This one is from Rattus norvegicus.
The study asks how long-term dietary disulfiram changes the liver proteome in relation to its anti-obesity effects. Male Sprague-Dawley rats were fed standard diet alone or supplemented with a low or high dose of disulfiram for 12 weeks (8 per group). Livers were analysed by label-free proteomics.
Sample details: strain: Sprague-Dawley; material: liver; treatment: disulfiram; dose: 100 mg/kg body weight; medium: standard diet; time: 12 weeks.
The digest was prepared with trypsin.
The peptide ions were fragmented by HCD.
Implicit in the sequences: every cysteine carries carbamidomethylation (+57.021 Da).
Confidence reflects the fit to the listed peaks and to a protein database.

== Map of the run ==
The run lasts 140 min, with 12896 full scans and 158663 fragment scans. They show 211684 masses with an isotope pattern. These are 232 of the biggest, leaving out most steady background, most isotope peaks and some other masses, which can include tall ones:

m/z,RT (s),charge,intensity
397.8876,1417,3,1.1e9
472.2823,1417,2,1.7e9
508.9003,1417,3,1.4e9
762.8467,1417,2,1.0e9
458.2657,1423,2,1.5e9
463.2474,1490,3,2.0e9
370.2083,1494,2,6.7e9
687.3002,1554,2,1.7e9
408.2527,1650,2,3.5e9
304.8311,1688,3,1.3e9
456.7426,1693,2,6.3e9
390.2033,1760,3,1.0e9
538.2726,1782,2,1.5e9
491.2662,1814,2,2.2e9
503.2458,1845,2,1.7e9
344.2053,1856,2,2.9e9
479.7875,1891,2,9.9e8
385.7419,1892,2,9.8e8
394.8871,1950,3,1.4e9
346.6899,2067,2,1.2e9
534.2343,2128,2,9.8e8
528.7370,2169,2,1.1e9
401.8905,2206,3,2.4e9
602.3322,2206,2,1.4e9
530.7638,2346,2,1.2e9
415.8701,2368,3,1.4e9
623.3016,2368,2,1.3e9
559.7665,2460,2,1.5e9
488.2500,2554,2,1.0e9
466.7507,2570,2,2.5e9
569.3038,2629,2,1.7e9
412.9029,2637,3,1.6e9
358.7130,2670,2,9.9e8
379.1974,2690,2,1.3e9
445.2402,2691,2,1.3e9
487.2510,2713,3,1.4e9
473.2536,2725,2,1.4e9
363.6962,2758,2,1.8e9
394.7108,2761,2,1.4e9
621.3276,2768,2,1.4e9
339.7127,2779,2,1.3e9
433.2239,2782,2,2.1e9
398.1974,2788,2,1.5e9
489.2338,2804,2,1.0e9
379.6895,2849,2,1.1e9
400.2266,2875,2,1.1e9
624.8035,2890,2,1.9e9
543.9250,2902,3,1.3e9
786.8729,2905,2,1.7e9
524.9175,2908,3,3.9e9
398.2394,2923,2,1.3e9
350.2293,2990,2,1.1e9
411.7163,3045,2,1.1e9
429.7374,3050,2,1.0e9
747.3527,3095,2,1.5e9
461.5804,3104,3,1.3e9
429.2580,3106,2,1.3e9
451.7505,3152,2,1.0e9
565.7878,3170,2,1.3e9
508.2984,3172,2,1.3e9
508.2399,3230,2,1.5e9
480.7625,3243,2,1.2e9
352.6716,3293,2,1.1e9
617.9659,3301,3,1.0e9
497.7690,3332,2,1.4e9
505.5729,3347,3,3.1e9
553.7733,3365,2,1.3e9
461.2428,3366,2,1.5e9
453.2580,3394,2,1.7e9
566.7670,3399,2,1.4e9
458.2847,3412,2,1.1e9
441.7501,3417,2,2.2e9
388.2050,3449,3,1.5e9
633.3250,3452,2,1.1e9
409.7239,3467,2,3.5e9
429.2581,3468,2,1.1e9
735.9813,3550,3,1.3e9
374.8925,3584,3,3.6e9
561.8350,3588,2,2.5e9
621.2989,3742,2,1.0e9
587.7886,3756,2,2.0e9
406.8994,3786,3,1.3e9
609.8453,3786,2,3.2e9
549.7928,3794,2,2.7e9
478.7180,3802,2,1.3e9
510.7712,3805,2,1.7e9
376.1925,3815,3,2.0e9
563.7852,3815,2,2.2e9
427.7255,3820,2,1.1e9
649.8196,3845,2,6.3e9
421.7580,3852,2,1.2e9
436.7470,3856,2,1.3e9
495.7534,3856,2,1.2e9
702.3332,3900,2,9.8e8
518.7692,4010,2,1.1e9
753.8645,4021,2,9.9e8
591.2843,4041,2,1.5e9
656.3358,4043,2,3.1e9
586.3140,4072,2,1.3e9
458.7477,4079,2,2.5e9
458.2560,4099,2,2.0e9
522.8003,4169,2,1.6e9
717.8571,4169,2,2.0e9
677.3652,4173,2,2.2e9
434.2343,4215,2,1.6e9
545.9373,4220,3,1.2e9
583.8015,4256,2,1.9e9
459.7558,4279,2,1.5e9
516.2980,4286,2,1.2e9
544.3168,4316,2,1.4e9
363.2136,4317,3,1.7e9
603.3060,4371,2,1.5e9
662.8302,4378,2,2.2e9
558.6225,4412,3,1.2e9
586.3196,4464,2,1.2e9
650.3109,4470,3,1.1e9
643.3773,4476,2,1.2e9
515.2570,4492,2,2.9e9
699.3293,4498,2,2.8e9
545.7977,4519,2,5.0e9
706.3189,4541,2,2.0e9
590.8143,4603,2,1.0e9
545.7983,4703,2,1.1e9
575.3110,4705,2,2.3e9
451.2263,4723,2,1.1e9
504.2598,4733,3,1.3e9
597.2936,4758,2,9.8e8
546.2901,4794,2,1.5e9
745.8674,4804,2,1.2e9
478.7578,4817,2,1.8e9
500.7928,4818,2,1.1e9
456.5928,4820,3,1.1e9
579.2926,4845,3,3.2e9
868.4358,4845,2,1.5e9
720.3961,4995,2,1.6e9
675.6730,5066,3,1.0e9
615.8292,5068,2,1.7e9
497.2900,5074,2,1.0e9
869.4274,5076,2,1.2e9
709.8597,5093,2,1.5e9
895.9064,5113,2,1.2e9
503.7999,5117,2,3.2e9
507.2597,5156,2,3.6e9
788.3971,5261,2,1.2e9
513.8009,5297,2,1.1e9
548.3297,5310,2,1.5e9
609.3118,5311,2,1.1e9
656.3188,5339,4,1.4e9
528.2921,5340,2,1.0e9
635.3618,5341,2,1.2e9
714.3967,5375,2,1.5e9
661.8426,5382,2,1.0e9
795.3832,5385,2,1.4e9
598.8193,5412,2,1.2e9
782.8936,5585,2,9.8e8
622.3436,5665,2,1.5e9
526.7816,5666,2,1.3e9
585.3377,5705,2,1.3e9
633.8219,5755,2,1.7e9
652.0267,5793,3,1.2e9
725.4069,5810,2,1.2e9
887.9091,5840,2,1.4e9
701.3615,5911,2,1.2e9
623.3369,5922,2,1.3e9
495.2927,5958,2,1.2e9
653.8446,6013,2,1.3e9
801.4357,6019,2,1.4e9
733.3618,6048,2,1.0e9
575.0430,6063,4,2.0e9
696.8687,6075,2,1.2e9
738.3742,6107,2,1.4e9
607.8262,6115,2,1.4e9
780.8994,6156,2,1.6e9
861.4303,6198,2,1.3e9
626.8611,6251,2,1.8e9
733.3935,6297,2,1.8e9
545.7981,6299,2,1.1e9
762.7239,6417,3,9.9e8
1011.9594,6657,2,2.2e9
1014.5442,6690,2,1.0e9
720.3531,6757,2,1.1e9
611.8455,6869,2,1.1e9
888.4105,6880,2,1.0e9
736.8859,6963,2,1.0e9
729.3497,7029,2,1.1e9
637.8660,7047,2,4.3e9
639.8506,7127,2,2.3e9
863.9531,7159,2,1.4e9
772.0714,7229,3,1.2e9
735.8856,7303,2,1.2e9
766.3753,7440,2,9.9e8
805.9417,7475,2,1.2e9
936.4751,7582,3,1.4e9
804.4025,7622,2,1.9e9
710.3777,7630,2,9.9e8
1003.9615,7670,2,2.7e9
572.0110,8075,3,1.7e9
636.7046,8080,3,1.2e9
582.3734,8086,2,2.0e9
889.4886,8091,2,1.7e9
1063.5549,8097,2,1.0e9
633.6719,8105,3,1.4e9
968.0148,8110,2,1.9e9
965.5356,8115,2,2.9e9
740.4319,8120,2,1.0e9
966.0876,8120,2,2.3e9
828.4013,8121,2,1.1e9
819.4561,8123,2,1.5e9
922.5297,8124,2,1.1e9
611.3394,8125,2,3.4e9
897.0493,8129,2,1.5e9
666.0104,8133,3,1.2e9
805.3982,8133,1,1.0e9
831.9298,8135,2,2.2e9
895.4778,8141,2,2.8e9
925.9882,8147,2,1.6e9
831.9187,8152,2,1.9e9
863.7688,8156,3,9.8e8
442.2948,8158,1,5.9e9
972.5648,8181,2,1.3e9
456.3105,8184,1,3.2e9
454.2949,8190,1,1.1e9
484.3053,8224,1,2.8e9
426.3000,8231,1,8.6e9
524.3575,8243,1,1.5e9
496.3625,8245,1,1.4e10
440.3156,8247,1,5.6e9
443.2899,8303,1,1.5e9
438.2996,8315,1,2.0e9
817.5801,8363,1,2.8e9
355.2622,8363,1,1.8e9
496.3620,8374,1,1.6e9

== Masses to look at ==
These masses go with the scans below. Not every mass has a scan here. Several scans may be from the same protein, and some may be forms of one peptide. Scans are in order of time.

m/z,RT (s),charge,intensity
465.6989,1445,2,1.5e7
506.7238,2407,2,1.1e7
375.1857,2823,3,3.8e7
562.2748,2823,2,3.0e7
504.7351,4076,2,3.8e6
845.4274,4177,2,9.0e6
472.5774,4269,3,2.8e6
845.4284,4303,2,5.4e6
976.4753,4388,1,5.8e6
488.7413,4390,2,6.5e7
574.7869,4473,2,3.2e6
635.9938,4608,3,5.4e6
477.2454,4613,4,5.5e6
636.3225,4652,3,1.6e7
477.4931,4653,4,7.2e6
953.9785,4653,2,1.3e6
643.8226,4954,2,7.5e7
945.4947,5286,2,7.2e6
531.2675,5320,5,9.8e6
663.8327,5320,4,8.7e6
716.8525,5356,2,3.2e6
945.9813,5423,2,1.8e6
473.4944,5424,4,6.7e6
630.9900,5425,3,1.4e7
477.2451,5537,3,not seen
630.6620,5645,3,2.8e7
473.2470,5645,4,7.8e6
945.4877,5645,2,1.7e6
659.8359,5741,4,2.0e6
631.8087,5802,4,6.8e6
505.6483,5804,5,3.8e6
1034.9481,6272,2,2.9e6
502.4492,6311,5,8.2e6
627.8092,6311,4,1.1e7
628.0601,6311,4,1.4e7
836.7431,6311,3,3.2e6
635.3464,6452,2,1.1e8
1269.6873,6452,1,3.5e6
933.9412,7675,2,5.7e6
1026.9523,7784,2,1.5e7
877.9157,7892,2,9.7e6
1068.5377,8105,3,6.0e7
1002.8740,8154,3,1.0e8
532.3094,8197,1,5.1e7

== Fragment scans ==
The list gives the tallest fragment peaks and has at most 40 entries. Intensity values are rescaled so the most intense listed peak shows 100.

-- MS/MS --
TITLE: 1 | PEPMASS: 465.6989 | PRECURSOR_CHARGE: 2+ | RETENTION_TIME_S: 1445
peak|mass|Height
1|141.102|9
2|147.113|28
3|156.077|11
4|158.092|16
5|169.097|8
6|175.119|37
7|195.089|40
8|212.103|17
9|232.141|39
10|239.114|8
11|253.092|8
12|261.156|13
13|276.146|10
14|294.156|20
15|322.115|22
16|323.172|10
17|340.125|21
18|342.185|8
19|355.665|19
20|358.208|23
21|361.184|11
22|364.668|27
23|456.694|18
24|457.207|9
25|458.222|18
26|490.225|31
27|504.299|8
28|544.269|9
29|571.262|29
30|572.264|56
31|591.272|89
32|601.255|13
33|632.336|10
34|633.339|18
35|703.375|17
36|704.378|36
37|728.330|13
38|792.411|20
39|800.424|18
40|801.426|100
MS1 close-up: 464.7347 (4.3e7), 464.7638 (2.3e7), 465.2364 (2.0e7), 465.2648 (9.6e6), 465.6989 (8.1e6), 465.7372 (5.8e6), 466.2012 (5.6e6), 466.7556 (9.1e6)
Candidate peptides:
- SDHTEEGR (confidence 99%)
Peaks accounted for: {"591.272": "y(5)", "232.141": "y(2)", "175.119": "y(1)", "490.225": "y(4)", "364.668": "y(6)^2", "322.115": "b(3)-18", "340.125": "b(3)", "355.665": "y(6)-18^2", "456.694": "prec-18^2", "158.092": "y(1)-17", "728.330": "y(6)", "361.184": "y(3)"}

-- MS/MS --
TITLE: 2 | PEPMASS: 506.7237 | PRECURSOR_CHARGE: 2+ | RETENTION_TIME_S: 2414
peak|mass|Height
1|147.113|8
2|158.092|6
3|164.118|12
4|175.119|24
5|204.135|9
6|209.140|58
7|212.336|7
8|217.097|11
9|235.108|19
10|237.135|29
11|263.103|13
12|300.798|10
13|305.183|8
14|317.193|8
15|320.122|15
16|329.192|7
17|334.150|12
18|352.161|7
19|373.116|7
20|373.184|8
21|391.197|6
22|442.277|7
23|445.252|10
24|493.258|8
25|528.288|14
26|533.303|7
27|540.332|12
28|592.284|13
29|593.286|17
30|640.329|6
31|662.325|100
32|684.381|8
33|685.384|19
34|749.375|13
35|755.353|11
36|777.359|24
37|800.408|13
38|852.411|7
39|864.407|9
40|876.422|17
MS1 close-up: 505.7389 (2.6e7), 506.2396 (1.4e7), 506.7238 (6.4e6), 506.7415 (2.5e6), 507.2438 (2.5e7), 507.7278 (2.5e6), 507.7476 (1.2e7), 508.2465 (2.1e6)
Candidate peptides:
- CPDFSTTGK (confidence 90%)
Peaks accounted for: {"755.353": "y(7)", "204.135": "y(2)", "147.113": "y(1)", "305.183": "y(3)", "493.258": "y(5)", "852.411": "y(8)", "373.116": "b(3)", "640.329": "y(6)"}
Probable co-eluting peptide: FDGVM[+15.9949]QAAR/2 at m/z 505.74, with y(1) 175.119, b(2) 263.103, y(3) 317.193, b(3) 320.122, y(4) 445.252, y(5) 592.284

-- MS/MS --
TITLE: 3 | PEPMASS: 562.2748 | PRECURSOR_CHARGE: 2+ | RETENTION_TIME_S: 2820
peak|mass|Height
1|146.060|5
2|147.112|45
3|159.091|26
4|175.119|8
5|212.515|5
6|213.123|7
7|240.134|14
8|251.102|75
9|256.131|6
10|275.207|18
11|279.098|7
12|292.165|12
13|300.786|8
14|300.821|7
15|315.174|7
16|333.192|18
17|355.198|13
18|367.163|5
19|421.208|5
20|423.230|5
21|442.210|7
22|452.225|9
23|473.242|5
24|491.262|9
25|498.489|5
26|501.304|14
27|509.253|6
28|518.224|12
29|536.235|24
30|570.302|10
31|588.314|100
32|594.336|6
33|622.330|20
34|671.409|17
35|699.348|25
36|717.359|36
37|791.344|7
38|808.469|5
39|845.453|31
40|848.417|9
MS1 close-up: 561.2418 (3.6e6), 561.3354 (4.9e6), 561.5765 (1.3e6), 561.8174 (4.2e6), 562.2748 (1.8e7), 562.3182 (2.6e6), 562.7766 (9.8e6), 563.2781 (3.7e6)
Candidate peptides:
- DYKEPGTWK (confidence 99%)
Peaks accounted for: {"588.314": "y(5)", "251.102": "a(2)", "147.112": "y(1)", "717.359": "y(6)", "845.453": "y(7)", "159.091": "immonium W", "699.348": "y(6)-18", "536.235": "b(4)", "333.192": "y(2)", "355.198": "internal KEP", "292.165": "internal YK", "518.224": "b(4)-18", "570.302": "y(5)-18", "491.262": "y(4)", "279.098": "b(2)", "442.210": "internal PGTW", "256.131": "internal PGT", "423.230": "y(7)^2", "421.208": "internal YKE"}

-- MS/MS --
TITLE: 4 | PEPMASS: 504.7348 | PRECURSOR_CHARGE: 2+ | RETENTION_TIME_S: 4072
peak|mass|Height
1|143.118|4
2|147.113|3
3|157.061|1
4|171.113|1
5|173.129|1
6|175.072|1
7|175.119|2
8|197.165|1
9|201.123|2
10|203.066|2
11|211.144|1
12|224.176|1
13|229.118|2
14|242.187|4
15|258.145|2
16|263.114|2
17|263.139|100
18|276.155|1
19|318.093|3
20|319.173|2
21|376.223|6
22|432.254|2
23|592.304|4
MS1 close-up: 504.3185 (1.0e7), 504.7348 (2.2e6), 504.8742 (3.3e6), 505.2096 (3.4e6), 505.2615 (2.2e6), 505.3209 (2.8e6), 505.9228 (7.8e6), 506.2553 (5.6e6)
Candidate peptides:
- SDDVGGLW[+31.9898]K (confidence 35%)
Peaks accounted for: {"592.304": "y(5)", "147.113": "y(1)", "318.093": "b(3)", "203.066": "b(2)", "175.072": "a(2)"}

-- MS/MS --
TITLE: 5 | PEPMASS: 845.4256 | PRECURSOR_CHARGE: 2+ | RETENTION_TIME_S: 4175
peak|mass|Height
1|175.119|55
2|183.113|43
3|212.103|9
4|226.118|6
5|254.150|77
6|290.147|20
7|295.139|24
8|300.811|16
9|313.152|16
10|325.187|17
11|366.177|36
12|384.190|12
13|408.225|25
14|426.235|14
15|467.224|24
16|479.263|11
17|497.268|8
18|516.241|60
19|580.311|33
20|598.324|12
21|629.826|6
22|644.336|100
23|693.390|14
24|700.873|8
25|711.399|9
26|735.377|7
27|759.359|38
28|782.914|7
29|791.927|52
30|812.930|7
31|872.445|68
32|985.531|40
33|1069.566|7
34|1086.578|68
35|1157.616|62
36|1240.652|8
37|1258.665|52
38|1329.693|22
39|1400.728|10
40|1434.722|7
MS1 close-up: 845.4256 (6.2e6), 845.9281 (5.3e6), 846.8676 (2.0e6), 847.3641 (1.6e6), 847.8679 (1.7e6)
Candidate peptides:
- W[+15.9949]SGARNAILTQWDR (confidence 70%)
Peaks accounted for: {"872.445": "b(8)", "1086.578": "b(10)", "175.119": "y(1)", "985.531": "b(9)", "759.359": "b(7)", "290.147": "y(2)", "1400.728": "b(12)", "700.873": "y(12)^2", "735.377": "y(13)-18^2", "1069.566": "b(10)-17"}

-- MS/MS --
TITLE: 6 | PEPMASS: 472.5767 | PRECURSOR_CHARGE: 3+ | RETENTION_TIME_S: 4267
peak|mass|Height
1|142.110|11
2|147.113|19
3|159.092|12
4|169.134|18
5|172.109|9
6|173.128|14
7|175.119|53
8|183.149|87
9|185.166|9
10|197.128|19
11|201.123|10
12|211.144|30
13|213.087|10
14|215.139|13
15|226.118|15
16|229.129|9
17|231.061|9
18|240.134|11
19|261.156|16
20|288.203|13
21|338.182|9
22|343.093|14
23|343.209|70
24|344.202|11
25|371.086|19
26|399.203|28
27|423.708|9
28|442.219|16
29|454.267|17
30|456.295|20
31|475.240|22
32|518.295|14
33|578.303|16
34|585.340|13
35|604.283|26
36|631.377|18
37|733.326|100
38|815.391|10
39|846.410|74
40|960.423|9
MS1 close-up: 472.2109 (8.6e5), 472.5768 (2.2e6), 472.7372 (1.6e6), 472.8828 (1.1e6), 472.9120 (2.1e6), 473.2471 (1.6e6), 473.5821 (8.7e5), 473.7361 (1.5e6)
Candidate peptides:
- KEPVFN[+0.9840]DELPAR (confidence 95%)
Peaks accounted for: {"343.209": "y(3)", "175.119": "y(1)", "456.295": "y(4)", "454.267": "b(4)", "585.340": "y(5)", "240.134": "b(2)-18", "815.391": "y(7)", "172.109": "y(3)^2", "229.129": "y(2)-17", "960.423": "b(8)"}

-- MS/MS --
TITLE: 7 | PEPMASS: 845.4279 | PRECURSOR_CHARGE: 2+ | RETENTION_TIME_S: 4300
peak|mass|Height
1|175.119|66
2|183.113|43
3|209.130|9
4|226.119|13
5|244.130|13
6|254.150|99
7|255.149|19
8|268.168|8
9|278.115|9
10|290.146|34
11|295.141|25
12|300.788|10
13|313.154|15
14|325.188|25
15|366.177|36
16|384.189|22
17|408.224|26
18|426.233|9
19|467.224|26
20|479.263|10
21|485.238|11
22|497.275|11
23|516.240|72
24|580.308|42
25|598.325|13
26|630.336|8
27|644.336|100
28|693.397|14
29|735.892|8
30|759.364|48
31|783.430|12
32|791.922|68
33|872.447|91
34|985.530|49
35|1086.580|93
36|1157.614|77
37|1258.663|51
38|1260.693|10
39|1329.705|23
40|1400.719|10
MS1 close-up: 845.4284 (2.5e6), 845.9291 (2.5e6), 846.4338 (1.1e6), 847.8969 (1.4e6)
Candidate peptides:
- W[+15.9949]SGARNAILTQWDR (confidence 35%)
Peaks accounted for: {"1086.580": "b(10)", "872.447": "b(8)", "175.119": "y(1)", "985.530": "b(9)", "759.364": "b(7)", "290.146": "y(2)", "1400.719": "b(12)", "735.892": "y(13)-17^2"}

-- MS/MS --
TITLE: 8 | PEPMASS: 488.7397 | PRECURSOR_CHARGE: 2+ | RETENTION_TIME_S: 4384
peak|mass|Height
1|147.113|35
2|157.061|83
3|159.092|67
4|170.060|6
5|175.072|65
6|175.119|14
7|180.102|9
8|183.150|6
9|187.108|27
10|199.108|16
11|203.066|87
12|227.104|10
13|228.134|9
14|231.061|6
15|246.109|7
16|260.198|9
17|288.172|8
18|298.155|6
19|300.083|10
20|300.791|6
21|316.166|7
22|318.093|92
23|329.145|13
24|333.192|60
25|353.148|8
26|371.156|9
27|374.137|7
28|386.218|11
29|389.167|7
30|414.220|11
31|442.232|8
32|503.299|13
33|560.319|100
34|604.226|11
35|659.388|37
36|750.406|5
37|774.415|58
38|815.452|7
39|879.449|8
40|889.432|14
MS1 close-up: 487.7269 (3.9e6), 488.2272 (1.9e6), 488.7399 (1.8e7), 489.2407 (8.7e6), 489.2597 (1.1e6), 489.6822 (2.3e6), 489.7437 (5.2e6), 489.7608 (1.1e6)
Candidate peptides:
- SDDVGGLWK (confidence 99%)
Peaks accounted for: {"560.319": "y(5)", "318.093": "b(3)", "203.066": "b(2)", "159.092": "immonium W", "175.072": "a(2)", "333.192": "y(2)", "774.415": "y(7)", "659.388": "y(6)", "147.113": "y(1)", "503.299": "y(4)", "329.145": "internal DVGG", "300.083": "b(3)-18", "228.134": "internal GGL", "316.166": "y(2)-17", "231.061": "internal DD"}

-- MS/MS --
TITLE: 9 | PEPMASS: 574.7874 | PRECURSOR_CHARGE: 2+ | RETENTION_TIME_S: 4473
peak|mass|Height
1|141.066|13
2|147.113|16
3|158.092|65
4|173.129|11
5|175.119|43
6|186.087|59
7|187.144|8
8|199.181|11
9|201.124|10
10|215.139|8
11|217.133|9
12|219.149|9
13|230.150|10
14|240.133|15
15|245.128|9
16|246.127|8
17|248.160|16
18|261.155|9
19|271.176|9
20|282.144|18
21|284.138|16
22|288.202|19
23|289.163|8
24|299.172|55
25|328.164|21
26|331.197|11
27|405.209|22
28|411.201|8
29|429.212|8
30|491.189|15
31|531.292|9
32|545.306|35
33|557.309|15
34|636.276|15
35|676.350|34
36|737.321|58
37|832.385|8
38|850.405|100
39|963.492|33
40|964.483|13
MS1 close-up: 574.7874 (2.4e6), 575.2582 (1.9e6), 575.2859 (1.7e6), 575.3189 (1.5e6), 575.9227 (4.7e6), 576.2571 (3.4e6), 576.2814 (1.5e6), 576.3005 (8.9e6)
Candidate peptides:
- NAILTQW[+31.9898]DR (confidence 85%)
Peaks accounted for: {"850.405": "y(6)", "158.092": "a(2)", "186.087": "b(2)", "737.321": "y(5)", "299.172": "b(3)", "175.119": "y(1)", "963.492": "y(7)", "282.144": "b(3)-17", "636.276": "y(4)", "491.189": "y(3)-17", "271.176": "a(3)", "187.144": "internal LT-28", "215.139": "internal LT"}

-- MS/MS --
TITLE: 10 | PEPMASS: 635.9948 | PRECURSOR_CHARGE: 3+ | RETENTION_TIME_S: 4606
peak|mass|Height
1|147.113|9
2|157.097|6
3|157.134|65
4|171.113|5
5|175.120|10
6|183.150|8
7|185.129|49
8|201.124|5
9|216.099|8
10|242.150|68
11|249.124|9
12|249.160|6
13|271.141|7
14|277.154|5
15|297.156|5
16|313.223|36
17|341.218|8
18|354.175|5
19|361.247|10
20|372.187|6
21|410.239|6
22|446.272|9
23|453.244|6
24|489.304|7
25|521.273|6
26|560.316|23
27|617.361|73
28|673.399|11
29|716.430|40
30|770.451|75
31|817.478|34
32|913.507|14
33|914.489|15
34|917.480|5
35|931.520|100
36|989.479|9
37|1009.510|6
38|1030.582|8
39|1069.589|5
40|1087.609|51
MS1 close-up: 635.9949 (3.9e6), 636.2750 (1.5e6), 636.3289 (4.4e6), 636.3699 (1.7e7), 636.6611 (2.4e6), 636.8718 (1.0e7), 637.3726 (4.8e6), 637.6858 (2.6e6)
Candidate peptides:
- FKHENYGLM[+15.9949]PLNGTLR (confidence 99%)
Peaks accounted for: {"770.451": "y(7)", "1087.609": "y(10)", "560.316": "y(5)", "673.399": "y(6)", "175.120": "y(1)", "446.272": "y(4)", "989.479": "b(8)", "1030.582": "y(9)", "1069.589": "y(10)-18", "917.480": "y(8)"}
Probable co-eluting peptide: ALGVNTVGAQTLK/2 at m/z 636.37, with y(1) 147.113, b(2) 185.129, b(3) 242.150, b(4) 341.218, y(3) 361.247, y(4) 489.304, y(6) 617.361, y(7) 716.430, y(8) 817.478, y(9) 931.520

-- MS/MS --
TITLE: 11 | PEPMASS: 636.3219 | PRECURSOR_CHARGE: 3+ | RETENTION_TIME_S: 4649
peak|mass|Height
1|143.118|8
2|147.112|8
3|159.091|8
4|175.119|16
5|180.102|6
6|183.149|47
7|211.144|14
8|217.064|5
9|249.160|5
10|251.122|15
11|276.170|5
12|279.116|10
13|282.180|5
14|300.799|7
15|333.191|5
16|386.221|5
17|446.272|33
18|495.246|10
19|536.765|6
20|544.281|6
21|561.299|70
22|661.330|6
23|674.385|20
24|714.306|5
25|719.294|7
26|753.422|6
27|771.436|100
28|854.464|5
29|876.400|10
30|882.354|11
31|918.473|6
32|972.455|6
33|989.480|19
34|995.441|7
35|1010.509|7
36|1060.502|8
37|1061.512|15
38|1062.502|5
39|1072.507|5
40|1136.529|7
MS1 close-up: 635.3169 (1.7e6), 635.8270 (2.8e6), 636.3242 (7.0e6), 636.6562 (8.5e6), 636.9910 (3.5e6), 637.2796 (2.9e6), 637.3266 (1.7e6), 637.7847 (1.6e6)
Relative to scan 10, the neutral mass is about 0.98 Da heavier. The peaks in common include that scan's b(8), y(1) and y(4). Shifted by that mass: scan 10's y(5) to 561.299, y(6) to 674.385, y(7) to 771.436, y(8) to 918.473.
Candidate peptides:
- FKHENYGLM[+15.9949]PLN[+0.9840]GTLR (confidence 99%)
Peaks accounted for: {"771.436": "y(7)", "561.299": "y(5)", "183.149": "internal PL-28", "446.272": "y(4)", "674.385": "y(6)", "989.480": "b(8)", "175.119": "y(1)", "211.144": "internal PL", "876.400": "b(7)", "495.246": "b(8)^2", "1136.529": "b(9)", "753.422": "y(7)-18", "918.473": "y(8)", "972.455": "b(8)-17", "386.221": "y(7)^2", "276.170": "b(2)"}

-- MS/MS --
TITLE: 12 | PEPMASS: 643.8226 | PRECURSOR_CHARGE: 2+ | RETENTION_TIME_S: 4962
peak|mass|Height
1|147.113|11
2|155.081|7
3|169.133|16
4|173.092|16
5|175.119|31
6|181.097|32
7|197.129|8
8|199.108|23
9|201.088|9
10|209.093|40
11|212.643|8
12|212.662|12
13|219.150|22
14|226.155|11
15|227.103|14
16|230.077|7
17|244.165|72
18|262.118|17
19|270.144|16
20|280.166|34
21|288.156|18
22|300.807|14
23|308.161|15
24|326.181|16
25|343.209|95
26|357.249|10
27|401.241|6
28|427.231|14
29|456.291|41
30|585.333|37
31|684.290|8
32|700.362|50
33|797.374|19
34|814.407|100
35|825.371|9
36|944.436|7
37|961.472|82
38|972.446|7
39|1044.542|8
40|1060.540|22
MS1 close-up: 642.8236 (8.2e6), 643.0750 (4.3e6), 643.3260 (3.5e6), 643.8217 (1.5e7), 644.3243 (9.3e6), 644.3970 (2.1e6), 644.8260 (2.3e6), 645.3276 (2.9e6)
Compared with scan 6, the neutral mass is about 129.08 Da lighter. Shared peaks include scan 6's y(1), y(3), y(4) and y(5).
Candidate peptides:
- EPVFNDELPAR (confidence 99%)
Peaks accounted for: {"814.407": "y(7)", "343.209": "y(3)", "961.472": "y(8)", "700.362": "y(6)", "456.291": "y(4)", "209.093": "b(2)-18", "585.333": "y(5)", "175.119": "y(1)", "199.108": "a(2)", "1060.540": "y(9)", "797.374": "y(7)-17", "262.118": "internal FN", "169.133": "internal PV-28", "326.181": "y(3)-17", "308.161": "b(3)-18", "227.103": "b(2)", "684.290": "b(6)-18", "197.129": "internal PV", "944.436": "b(8)", "230.077": "internal ND"}

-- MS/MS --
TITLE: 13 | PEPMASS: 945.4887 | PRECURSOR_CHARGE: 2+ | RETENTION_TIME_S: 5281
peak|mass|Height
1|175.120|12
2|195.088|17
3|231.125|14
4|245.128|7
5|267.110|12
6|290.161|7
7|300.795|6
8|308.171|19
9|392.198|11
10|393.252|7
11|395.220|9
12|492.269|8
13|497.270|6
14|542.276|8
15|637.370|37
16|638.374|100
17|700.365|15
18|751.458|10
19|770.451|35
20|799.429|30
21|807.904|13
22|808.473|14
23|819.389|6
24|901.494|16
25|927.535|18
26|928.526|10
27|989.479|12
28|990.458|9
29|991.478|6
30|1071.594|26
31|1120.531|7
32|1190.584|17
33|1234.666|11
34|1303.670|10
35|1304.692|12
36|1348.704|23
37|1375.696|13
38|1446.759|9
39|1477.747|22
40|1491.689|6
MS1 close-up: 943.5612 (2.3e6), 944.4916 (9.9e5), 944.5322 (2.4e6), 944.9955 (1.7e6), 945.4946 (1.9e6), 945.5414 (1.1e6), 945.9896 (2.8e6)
Against scan 10, this peptide measures about 16.00 Da lighter. Recurring here: that scan's b(8), y(1) and y(7). Moved by the same mass: scan 10's y(8) to 901.494, y(10) to 1071.594.
Candidate peptides:
- FKHENYGLMPLNGTLR (confidence 99%)
Peaks accounted for: {"770.451": "y(7)", "1071.594": "y(10)", "1348.704": "y(12)", "1477.747": "y(13)", "901.494": "y(8)", "807.904": "y(14)^2", "989.479": "b(8)", "175.120": "y(1)", "1234.666": "y(11)", "395.220": "b(3)-18", "542.276": "b(4)", "1120.531": "b(9)", "819.389": "b(6)"}

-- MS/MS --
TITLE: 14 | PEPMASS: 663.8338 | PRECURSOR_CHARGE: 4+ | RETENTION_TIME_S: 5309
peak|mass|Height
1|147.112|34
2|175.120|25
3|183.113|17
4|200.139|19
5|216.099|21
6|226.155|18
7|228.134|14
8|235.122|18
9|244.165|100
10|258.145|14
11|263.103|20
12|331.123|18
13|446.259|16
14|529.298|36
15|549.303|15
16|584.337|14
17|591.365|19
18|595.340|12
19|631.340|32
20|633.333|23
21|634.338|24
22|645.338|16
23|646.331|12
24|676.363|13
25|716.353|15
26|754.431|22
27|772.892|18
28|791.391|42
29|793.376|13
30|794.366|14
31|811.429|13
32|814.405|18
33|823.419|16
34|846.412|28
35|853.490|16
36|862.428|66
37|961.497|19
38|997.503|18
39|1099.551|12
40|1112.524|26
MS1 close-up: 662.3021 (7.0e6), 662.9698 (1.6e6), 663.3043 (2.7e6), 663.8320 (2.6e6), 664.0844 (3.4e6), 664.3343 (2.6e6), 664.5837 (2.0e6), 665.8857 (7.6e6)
Candidate peptides:
- KETAVFDAVM[+15.9949]ICSGHHVYPHLPK (confidence 99%)
Peaks accounted for: {"244.165": "y(2)", "862.428": "b(8)", "791.391": "b(7)", "529.298": "b(5)", "147.112": "y(1)", "846.412": "y(14)^2", "754.431": "y(6)", "263.103": "internal FD", "591.365": "y(5)", "961.497": "b(9)", "772.892": "y(13)^2", "226.155": "y(2)-18", "853.490": "y(7)", "716.353": "y(12)^2", "258.145": "b(2)", "676.363": "b(6)"}

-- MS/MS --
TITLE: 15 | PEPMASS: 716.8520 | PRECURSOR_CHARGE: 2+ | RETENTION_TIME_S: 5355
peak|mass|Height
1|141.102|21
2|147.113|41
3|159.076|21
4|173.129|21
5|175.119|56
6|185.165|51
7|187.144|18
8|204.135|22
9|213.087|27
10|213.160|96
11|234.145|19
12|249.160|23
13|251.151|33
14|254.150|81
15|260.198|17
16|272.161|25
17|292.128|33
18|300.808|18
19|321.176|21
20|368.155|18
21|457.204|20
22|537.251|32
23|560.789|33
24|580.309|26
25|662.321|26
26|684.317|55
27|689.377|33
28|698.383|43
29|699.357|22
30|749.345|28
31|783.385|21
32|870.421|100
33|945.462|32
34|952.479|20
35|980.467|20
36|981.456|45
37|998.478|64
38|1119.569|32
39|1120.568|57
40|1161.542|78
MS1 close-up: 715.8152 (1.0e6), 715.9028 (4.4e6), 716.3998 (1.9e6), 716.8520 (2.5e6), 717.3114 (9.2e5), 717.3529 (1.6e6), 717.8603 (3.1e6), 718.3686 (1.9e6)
Candidate peptides:
- ASIYQSVFTN[+0.9840]SSK (confidence 98%)
Peaks accounted for: {"870.421": "y(8)", "254.150": "b(3)-18", "1161.542": "y(10)", "998.478": "y(9)", "684.317": "y(6)", "981.456": "y(9)-17", "147.113": "y(1)", "292.128": "internal YQ", "537.251": "y(5)", "272.161": "b(3)", "321.176": "y(3)", "159.076": "b(2)", "783.385": "y(7)", "980.467": "b(9)-17", "234.145": "y(2)"}

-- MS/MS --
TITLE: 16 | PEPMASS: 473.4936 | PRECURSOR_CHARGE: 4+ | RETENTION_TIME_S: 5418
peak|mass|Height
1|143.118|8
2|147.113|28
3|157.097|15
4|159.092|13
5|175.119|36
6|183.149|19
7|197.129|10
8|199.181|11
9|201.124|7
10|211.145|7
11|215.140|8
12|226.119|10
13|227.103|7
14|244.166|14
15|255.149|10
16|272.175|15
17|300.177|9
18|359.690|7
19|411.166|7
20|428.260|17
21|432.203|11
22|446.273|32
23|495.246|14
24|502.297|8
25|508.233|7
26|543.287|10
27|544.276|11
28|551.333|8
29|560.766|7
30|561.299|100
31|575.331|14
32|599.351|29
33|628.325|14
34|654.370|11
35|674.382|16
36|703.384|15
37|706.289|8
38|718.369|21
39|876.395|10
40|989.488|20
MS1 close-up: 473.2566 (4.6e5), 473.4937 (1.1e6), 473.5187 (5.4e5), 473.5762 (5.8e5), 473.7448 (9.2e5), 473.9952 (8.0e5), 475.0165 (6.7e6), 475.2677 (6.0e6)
Compared with scan 11, this peptide measures about 16.00 Da lighter. Recurring here: scan 11's b(7), b(8), b(8)^2, y(1), y(4), y(5) and y(6).
Candidate peptides:
- FKHENYGLMPLN[+0.9840]GTLR (confidence 90%)
Peaks accounted for: {"561.299": "y(5)", "175.119": "y(1)", "446.273": "y(4)", "989.488": "b(8)", "183.149": "internal PL-28", "428.260": "y(4)-18", "674.382": "y(6)", "495.246": "b(8)^2", "544.276": "y(5)-17", "543.287": "y(5)-18", "876.395": "b(7)", "197.129": "internal TL-18", "215.140": "internal TL", "211.145": "internal PL", "560.766": "b(9)^2"}

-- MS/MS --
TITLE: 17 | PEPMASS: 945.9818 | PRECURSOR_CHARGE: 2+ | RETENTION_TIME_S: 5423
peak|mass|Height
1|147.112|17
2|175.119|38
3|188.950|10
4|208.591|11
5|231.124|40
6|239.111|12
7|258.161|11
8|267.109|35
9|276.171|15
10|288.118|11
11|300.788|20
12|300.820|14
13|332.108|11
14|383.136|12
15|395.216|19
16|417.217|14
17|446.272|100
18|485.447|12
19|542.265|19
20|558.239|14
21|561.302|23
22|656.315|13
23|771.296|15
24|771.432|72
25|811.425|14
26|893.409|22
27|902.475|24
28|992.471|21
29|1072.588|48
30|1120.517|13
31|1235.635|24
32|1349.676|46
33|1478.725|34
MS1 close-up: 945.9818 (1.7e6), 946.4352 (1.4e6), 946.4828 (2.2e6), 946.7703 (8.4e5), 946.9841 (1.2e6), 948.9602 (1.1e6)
Same neutral mass as scan 16, in a different charge state and at about the same time. Recurring here: that scan's y(1), y(4) and y(5).
Candidate peptides:
- FKHENYGLMPLN[+0.9840]GTLR (confidence 99%)
Peaks accounted for: {"446.272": "y(4)", "771.432": "y(7)", "1072.588": "y(10)", "1349.676": "y(12)", "175.119": "y(1)", "267.109": "internal HE", "1478.725": "y(13)", "1235.635": "y(11)", "902.475": "y(8)", "561.302": "y(5)", "395.216": "b(3)-18", "542.265": "b(4)", "276.171": "b(2)", "656.315": "b(5)", "1120.517": "b(9)", "239.111": "internal HE-28", "258.161": "b(2)-18"}

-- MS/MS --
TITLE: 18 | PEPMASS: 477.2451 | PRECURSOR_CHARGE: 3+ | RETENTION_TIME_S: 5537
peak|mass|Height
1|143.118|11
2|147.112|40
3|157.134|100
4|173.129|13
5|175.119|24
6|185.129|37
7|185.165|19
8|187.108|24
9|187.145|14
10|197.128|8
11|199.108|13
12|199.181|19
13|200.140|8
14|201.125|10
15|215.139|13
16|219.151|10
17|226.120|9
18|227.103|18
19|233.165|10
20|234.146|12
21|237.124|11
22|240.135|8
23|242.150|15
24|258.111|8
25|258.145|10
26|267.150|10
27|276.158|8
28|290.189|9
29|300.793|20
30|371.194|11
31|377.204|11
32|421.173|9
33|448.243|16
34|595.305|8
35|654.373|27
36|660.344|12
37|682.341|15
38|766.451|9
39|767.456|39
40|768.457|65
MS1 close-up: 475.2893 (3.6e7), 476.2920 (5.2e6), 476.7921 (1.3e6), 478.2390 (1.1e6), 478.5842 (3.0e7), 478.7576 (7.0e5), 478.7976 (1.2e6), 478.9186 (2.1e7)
Candidate peptides:
- LQEYITSFATEK (confidence 99%)
Peaks accounted for: {"147.112": "y(1)", "448.243": "y(4)", "242.150": "b(2)", "682.341": "y(6)", "371.194": "b(3)", "377.204": "y(3)", "258.145": "y(2)-18", "276.158": "y(2)", "595.305": "y(5)"}

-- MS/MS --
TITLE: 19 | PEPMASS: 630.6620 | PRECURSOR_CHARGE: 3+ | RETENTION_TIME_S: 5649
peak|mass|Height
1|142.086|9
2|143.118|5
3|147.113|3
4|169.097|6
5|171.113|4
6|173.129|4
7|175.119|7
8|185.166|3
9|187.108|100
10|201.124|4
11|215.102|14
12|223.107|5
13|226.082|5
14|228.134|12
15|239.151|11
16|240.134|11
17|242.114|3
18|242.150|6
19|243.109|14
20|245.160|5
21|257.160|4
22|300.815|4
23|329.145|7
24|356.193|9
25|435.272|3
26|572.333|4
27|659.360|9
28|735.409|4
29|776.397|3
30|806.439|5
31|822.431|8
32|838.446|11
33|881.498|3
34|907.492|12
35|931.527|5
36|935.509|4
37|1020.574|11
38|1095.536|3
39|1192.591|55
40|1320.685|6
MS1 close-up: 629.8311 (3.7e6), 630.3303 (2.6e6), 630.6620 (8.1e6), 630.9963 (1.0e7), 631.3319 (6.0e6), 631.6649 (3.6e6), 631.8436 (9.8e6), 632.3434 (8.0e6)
Candidate peptides:
- DVGGIQKPCLYSHFLR (confidence 99%)
Peaks accounted for: {"187.108": "a(2)", "1192.591": "y(9)", "215.102": "b(2)", "228.134": "internal GGI", "838.446": "y(14)^2", "356.193": "internal GGIQ", "659.360": "y(5)", "822.431": "y(6)", "175.119": "y(1)", "329.145": "b(4)", "242.150": "internal IQ", "1320.685": "y(10)", "143.118": "internal GI-28", "257.160": "internal QK", "572.333": "y(4)", "935.509": "y(7)", "171.113": "internal GI", "435.272": "y(3)", "1095.536": "y(8)"}

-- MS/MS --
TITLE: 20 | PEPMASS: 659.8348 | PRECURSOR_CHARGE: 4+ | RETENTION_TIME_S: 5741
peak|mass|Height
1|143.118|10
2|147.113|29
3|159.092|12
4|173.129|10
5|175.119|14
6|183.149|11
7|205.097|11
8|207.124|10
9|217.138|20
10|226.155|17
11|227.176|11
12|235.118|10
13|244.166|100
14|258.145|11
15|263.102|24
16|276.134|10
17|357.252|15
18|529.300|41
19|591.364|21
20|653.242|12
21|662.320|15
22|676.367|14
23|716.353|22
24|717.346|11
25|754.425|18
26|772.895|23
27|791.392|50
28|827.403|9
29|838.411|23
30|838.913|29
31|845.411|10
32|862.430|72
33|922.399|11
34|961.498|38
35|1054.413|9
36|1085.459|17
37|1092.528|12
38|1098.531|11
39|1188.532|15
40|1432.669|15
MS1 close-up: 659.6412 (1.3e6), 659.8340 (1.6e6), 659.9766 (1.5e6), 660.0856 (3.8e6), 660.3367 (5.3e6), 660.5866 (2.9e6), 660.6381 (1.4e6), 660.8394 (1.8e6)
Compared with scan 14, this peptide measures about 16.00 Da lighter. Shared peaks include scan 14's b(8), b(9), y(1), y(2), y(5), y(6), y(12)^2 and y(13)^2. Shifted by that mass, divided by the ion's charge: that scan's y(14)^2 to 838.411.
Candidate peptides:
- KETAVFDAVMICSGHHVYPHLPK (confidence 99%)
Peaks accounted for: {"244.166": "y(2)", "862.430": "b(8)", "791.392": "b(7)", "529.300": "b(5)", "961.498": "b(9)", "838.913": "y(14)^2 isotope", "147.113": "y(1)", "263.102": "internal FD", "772.895": "y(13)^2", "838.411": "y(14)^2", "716.353": "y(12)^2", "591.364": "y(5)", "754.425": "y(6)", "226.155": "y(2)-18", "357.252": "y(3)", "676.367": "b(6)", "1092.528": "b(10)", "258.145": "b(2)", "207.124": "internal PH-28", "235.118": "internal PH", "845.411": "b(8)-17"}

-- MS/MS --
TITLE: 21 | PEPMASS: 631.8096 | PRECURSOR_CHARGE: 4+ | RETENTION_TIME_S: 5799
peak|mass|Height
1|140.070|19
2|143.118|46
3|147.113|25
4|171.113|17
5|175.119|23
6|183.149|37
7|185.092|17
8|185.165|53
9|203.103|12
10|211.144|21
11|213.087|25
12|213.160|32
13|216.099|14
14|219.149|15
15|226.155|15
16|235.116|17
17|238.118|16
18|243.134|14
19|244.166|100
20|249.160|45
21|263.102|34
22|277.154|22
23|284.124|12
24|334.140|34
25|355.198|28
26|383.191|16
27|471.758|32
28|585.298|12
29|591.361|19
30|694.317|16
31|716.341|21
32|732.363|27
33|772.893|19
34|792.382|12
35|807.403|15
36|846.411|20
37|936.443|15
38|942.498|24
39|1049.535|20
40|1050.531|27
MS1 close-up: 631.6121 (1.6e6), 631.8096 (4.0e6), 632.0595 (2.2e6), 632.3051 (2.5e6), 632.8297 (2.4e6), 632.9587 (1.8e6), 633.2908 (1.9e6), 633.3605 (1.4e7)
Against scan 14, the neutral mass is about 128.10 Da lighter. Recurring here: scan 14's y(1), y(2), y(5), y(13)^2 and y(14)^2.
Candidate peptides:
- ETAVFDAVM[+15.9949]ICSGHHVYPHLPK (confidence 90%)
Peaks accounted for: {"244.166": "y(2)", "334.140": "internal FDA", "213.087": "b(2)-18", "147.113": "y(1)", "846.411": "y(14)^2", "591.361": "y(5)", "772.893": "y(13)^2", "383.191": "b(4)-18", "226.155": "y(2)-18", "284.124": "b(3)-18", "203.103": "a(2)"}

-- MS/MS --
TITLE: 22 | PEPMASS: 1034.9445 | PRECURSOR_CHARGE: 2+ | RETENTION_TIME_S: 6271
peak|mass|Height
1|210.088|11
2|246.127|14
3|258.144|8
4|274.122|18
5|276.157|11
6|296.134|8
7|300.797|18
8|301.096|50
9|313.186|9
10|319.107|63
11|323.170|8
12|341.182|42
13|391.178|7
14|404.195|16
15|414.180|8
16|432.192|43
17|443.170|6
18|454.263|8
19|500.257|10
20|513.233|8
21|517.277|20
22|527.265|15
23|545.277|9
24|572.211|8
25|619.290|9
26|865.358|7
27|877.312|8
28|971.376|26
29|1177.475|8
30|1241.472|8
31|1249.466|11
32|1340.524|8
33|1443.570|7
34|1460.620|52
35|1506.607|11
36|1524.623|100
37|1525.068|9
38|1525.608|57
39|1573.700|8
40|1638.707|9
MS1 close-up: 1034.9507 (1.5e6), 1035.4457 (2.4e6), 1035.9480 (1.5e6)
Candidate peptides:
- GTCILPSVNDM[+15.9949]MDDIDEK (confidence 90%)
- GTCILPSVNDMM[+15.9949]DDIDEK (confidence 5%)
Peaks accounted for (best match): {"1524.623": "y(13)", "319.107": "b(3)", "1460.620": "y(13)-64", "301.096": "b(3)-18", "432.192": "b(4)", "517.277": "a(5)", "274.122": "internal CI", "404.195": "a(4)", "527.265": "b(5)-18", "246.127": "internal CI-28", "276.157": "y(2)", "1506.607": "y(13)-18", "545.277": "b(5)", "619.290": "y(5)", "1340.524": "y(11)", "1241.472": "y(10)", "1573.700": "y(14)-64", "1177.475": "y(10)-64", "414.180": "b(4)-18", "258.144": "y(2)-18", "513.233": "internal PSVND", "391.178": "y(3)", "865.358": "y(7)"}

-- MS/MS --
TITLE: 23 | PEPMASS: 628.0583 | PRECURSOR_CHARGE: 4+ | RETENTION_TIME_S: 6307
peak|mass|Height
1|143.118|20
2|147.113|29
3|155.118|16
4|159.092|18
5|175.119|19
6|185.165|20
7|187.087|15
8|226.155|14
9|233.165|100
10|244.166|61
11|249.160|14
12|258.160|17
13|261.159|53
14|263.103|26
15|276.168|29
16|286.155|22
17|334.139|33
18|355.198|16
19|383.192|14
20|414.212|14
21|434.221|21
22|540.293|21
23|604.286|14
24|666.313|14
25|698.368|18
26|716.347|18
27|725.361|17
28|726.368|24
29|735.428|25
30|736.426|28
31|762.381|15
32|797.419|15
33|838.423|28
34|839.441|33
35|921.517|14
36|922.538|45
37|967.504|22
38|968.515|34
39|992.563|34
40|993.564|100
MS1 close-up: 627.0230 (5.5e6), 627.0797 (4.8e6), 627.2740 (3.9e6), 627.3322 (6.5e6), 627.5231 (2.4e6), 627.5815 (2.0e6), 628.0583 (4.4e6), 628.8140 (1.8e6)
Candidate peptides:
- ETAVFDAVMICSGHHVYPHLPK with an M+1 precursor (confidence 60%)
Peaks accounted for: {"244.166": "y(2)", "147.113": "y(1)", "838.423": "y(14)^2", "716.347": "y(12)^2", "226.155": "y(2)-18", "383.192": "b(4)-18"}

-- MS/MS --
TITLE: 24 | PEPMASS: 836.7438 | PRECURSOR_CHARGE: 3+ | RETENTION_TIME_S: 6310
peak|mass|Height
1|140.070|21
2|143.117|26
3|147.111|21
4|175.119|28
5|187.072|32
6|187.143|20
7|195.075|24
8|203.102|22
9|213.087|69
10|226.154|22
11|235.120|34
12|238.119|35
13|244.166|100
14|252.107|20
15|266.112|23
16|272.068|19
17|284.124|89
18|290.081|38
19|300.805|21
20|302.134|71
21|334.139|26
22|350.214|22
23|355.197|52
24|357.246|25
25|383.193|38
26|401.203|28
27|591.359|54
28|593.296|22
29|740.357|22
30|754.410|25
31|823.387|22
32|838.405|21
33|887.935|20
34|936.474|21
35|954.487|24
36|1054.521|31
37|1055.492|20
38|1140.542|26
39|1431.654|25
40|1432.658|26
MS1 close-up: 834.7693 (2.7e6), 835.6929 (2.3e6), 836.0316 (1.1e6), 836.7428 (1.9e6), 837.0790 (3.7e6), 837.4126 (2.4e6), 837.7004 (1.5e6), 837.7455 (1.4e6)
Against scan 21, the neutral mass is about 16.00 Da lighter. Shared peaks include scan 21's y(1), y(2) and y(5). Shifted by that mass, divided by the ion's charge: scan 21's y(14)^2 to 838.405.
Candidate peptides:
- ETAVFDAVMICSGHHVYPHLPK (confidence 90%)
Peaks accounted for: {"244.166": "y(2)", "284.124": "b(3)-18", "302.134": "b(3)", "213.087": "b(2)-18", "591.359": "y(5)", "383.193": "b(4)-18", "187.072": "internal DA", "1054.521": "y(18)^2", "401.203": "b(4)", "334.139": "internal FDA", "357.246": "y(3)", "754.410": "y(6)", "203.102": "a(2)", "226.154": "y(2)-18", "147.111": "y(1)", "838.405": "y(14)^2", "887.935": "y(15)^2"}

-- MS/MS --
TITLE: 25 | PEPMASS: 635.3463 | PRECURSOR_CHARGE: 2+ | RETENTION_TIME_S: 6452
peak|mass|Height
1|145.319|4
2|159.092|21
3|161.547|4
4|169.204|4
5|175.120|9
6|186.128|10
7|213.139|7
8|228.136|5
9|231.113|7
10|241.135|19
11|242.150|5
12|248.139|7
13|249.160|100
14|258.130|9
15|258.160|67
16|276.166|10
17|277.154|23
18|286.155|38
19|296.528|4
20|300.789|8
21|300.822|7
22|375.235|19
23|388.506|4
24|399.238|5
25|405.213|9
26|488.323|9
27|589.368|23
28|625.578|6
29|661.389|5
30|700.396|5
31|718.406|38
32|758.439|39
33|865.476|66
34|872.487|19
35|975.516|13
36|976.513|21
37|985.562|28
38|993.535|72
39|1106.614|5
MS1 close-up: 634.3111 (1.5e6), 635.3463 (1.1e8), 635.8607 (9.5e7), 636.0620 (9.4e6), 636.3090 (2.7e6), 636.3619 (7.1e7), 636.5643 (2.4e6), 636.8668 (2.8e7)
Candidate peptides:
- YIQFETLVTR (confidence 99%)
Peaks accounted for: {"249.160": "a(2)", "993.535": "y(8)", "258.160": "y(2)-18", "865.476": "y(7)", "718.406": "y(6)", "589.368": "y(5)", "277.154": "b(2)", "976.513": "b(8)-18", "375.235": "y(3)", "975.516": "y(8)-18", "276.166": "y(2)", "488.323": "y(4)", "405.213": "b(3)", "175.120": "y(1)", "1106.614": "y(9)", "242.150": "internal IQ", "700.396": "y(6)-18"}
Probable co-eluting peptide: WVINPSGGLISK/2 at m/z 635.86, with b(2) 286.155, b(3) 399.238, y(7) 661.389, y(8) 758.439, y(9) 872.487, y(10) 985.562

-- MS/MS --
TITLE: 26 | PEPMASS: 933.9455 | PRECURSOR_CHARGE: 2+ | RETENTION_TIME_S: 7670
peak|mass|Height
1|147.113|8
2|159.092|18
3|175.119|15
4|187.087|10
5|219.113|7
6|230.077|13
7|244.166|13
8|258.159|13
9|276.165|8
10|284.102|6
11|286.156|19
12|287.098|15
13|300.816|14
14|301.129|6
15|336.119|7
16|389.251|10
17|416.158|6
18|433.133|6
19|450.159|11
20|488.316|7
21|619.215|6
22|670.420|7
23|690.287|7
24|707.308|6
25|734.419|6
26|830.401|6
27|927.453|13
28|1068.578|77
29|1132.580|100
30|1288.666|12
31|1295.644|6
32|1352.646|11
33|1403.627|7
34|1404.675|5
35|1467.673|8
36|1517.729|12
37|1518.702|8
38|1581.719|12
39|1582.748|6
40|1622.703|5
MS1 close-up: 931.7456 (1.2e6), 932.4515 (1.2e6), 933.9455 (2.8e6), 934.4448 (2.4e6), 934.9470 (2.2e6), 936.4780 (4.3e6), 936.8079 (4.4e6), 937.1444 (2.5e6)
Candidate peptides:
- VWNDGYPWDM[+15.9949]VVITR (confidence 99%)
Peaks accounted for: {"1132.580": "y(9)", "1068.578": "y(9)-64", "286.156": "b(2)", "159.092": "immonium W", "175.119": "y(1)", "287.098": "internal NDG", "258.159": "a(2)", "230.077": "internal ND", "1517.729": "y(13)-64", "1581.719": "y(13)", "1288.666": "y(11)-64", "1352.646": "y(11)", "450.159": "internal NDGY", "389.251": "y(3)", "1467.673": "y(12)", "276.165": "y(2)", "336.119": "internal DGY", "670.420": "y(6)-64", "488.316": "y(4)", "301.129": "internal WN", "734.419": "y(6)", "1295.644": "y(10)"}

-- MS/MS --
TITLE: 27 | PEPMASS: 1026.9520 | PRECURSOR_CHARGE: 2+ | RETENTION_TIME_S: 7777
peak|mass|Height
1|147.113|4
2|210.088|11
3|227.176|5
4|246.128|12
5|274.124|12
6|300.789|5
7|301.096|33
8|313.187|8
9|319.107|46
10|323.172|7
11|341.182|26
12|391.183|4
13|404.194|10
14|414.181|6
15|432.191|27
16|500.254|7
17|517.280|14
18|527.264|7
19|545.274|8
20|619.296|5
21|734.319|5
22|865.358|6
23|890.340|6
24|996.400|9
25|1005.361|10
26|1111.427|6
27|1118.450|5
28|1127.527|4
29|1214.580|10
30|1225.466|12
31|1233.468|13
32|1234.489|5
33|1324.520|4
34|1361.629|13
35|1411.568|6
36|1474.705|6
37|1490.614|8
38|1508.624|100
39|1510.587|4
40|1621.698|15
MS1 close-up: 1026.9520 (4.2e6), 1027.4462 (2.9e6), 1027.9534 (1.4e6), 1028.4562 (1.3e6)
Against scan 22, this peptide measures about 15.99 Da lighter. Recurring here: scan 22's b(3), b(4), b(5), y(3), y(5) and y(7). Shifted by that mass: scan 22's y(10) to 1225.466, y(13) to 1508.624.
Candidate peptides:
- GTCILPSVNDMMDDIDEK (confidence 99%)
Peaks accounted for: {"1508.624": "y(13)", "319.107": "b(3)", "301.096": "b(3)-18", "432.191": "b(4)", "1621.698": "y(14)", "517.280": "a(5)", "246.128": "internal CI-28", "1225.466": "y(10)", "274.124": "internal CI", "404.194": "a(4)", "996.400": "y(8)", "545.274": "b(5)", "1490.614": "y(13)-18", "527.264": "b(5)-18", "414.181": "b(4)-18", "865.358": "y(7)", "1111.427": "y(9)", "1411.568": "y(12)", "734.319": "y(6)", "619.296": "y(5)", "227.176": "internal IL", "391.183": "y(3)", "147.113": "y(1)"}

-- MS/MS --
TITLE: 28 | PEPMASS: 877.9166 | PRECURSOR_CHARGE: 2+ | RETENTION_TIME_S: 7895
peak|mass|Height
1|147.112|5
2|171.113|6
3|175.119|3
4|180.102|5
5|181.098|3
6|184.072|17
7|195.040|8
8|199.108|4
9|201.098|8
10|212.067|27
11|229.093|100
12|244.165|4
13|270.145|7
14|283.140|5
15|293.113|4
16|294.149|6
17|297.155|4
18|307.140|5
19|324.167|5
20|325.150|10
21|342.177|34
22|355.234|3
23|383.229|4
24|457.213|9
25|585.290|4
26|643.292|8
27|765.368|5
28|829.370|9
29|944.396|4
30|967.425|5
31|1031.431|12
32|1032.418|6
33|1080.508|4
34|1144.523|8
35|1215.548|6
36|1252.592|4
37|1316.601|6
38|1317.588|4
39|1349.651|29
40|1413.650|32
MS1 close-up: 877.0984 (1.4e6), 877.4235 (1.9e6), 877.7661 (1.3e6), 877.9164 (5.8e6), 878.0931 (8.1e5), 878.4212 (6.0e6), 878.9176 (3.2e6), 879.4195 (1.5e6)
Candidate peptides:
- NNLPTAISDWWYM[+15.9949]K (confidence 99%)
Peaks accounted for: {"229.093": "b(2)", "342.177": "b(3)", "1413.650": "y(11)", "1349.651": "y(11)-64", "212.067": "b(2)-17", "1031.431": "y(7)", "325.150": "b(3)-17", "457.213": "y(3)", "829.370": "y(5)", "201.098": "a(2)", "1144.523": "y(8)", "643.292": "y(4)", "270.145": "internal PTA", "1215.548": "y(9)", "294.149": "y(2)", "1316.601": "y(10)", "171.113": "internal PT-28", "324.167": "b(3)-18", "765.368": "y(5)-64", "147.112": "y(1)", "944.396": "y(6)", "199.108": "internal PT", "585.290": "internal PTAISD", "383.229": "internal LPTA", "181.098": "internal PT-18"}

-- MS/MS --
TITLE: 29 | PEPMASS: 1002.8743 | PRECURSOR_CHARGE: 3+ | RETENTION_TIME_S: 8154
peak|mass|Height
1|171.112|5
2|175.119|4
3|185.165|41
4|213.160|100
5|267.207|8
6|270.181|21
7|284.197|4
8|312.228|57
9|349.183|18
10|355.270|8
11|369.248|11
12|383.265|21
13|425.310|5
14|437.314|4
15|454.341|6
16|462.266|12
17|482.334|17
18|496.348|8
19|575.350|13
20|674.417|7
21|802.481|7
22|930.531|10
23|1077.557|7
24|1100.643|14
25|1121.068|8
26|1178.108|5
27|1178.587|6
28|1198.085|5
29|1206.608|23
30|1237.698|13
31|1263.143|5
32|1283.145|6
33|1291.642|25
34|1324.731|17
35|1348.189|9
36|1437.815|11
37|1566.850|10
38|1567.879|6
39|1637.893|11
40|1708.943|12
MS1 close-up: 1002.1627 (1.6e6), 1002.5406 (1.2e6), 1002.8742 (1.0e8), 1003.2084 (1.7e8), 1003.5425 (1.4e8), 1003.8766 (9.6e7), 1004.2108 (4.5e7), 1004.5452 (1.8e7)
Candidate peptides:
- VLVIGLGNSGCDIAAELSHVAQQVIISSR (confidence 99%)
Peaks accounted for: {"213.160": "b(2)", "312.228": "b(3)", "185.165": "a(2)", "1291.642": "y(25)^2", "1206.608": "y(23)^2", "383.265": "internal LVIG", "270.181": "internal VIG", "349.183": "y(3)", "482.334": "b(5)", "1324.731": "y(12)", "1100.643": "y(10)", "1237.698": "y(11)", "575.350": "y(5)", "462.266": "y(4)", "1708.943": "y(16)", "1637.893": "y(15)", "1437.815": "y(13)", "1566.850": "y(14)", "930.531": "y(8)", "1348.189": "y(26)^2", "1121.068": "y(21)^2", "674.417": "y(6)", "1077.557": "y(20)^2", "802.481": "y(7)", "1283.145": "y(25)-17^2", "454.341": "a(5)", "1263.143": "y(24)^2", "425.310": "b(4)", "171.112": "internal IG", "1198.085": "y(23)-17^2", "175.119": "y(1)", "284.197": "internal IGL"}

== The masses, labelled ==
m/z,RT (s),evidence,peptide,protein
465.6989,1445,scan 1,SDHTEEGR,Fmo3
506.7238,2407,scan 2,CPDFSTTGK,Fmo3
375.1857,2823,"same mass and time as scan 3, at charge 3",DYKEPGTWK,Fmo3
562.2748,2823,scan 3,DYKEPGTWK,Fmo3
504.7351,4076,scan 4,SDDVGGLW[+31.9898]K (only a guess),"Fmo3, if the peptide is right"
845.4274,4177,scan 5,W[+15.9949]SGARNAILTQWDR (uncertain),"Fmo3, if the peptide is right"
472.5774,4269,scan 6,KEPVFN[+0.9840]DELPAR,Fmo3
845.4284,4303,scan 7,W[+15.9949]SGARNAILTQWDR (only a guess),"Fmo3, if the peptide is right"
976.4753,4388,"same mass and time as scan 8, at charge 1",SDDVGGLWK,Fmo3
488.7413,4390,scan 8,SDDVGGLWK,Fmo3
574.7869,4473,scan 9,NAILTQW[+31.9898]DR,Fmo3 (or a close relative)
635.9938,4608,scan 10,FKHENYGLM[+15.9949]PLNGTLR,Fmo3
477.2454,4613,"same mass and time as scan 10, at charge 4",FKHENYGLM[+15.9949]PLNGTLR,Fmo3
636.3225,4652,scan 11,FKHENYGLM[+15.9949]PLN[+0.9840]GTLR,Fmo3
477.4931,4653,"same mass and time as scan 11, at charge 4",FKHENYGLM[+15.9949]PLN[+0.9840]GTLR,Fmo3
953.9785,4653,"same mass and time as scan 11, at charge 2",FKHENYGLM[+15.9949]PLN[+0.9840]GTLR,Fmo3
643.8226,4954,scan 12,EPVFNDELPAR,Fmo3
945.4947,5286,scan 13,FKHENYGLMPLNGTLR,Fmo3
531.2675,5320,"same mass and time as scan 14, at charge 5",KETAVFDAVM[+15.9949]ICSGHHVYPHLPK,Fmo3
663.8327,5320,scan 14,KETAVFDAVM[+15.9949]ICSGHHVYPHLPK,Fmo3
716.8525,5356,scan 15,ASIYQSVFTN[+0.9840]SSK,Fmo3
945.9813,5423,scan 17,FKHENYGLMPLN[+0.9840]GTLR,Fmo3
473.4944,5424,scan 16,FKHENYGLMPLN[+0.9840]GTLR,Fmo3
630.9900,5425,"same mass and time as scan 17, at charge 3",FKHENYGLMPLN[+0.9840]GTLR,Fmo3
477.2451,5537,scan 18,LQEYITSFATEK,Fmo3
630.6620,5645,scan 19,DVGGIQKPCLYSHFLR,a variant or close relative of Fmo3
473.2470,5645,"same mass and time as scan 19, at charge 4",DVGGIQKPCLYSHFLR,a variant or close relative of Fmo3
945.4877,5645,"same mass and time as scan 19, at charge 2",DVGGIQKPCLYSHFLR,a variant or close relative of Fmo3
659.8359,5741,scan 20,KETAVFDAVMICSGHHVYPHLPK,Fmo3
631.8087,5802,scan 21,ETAVFDAVM[+15.9949]ICSGHHVYPHLPK,Fmo3
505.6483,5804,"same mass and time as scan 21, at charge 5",ETAVFDAVM[+15.9949]ICSGHHVYPHLPK,Fmo3
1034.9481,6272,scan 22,GTCILPSVNDM[+15.9949]MDDIDEK (site uncertain),Fmo3
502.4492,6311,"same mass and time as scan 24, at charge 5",ETAVFDAVMICSGHHVYPHLPK,Fmo3
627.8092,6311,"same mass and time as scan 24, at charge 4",ETAVFDAVMICSGHHVYPHLPK,Fmo3
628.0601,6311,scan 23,ETAVFDAVMICSGHHVYPHLPK with an M+1 precursor (uncertain),"Fmo3, if the peptide is right"
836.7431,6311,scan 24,ETAVFDAVMICSGHHVYPHLPK,Fmo3
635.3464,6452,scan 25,YIQFETLVTR,Fmo3
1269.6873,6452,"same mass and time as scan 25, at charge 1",YIQFETLVTR,Fmo3
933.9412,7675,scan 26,VWNDGYPWDM[+15.9949]VVITR,Fmo3
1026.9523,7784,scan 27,GTCILPSVNDMMDDIDEK,Fmo3
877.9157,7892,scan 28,NNLPTAISDWWYM[+15.9949]K,Fmo3
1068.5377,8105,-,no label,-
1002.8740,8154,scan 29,VLVIGLGNSGCDIAAELSHVAQQVIISSR,Fmo3
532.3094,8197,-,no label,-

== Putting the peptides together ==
- Scans 1, 2, 3, 6, 8, 9, 10, 11, 12, 13, 14, 15, 16, 17, 18, 19, 20, 21, 22, 24, 25, 26, 27, 28 and 29: 18 peptides of Flavin-containing monooxygenase 3 (Fmo3, Q9EQ76) or of its close relatives. Scans 4, 5, 7 and 23 may belong here too.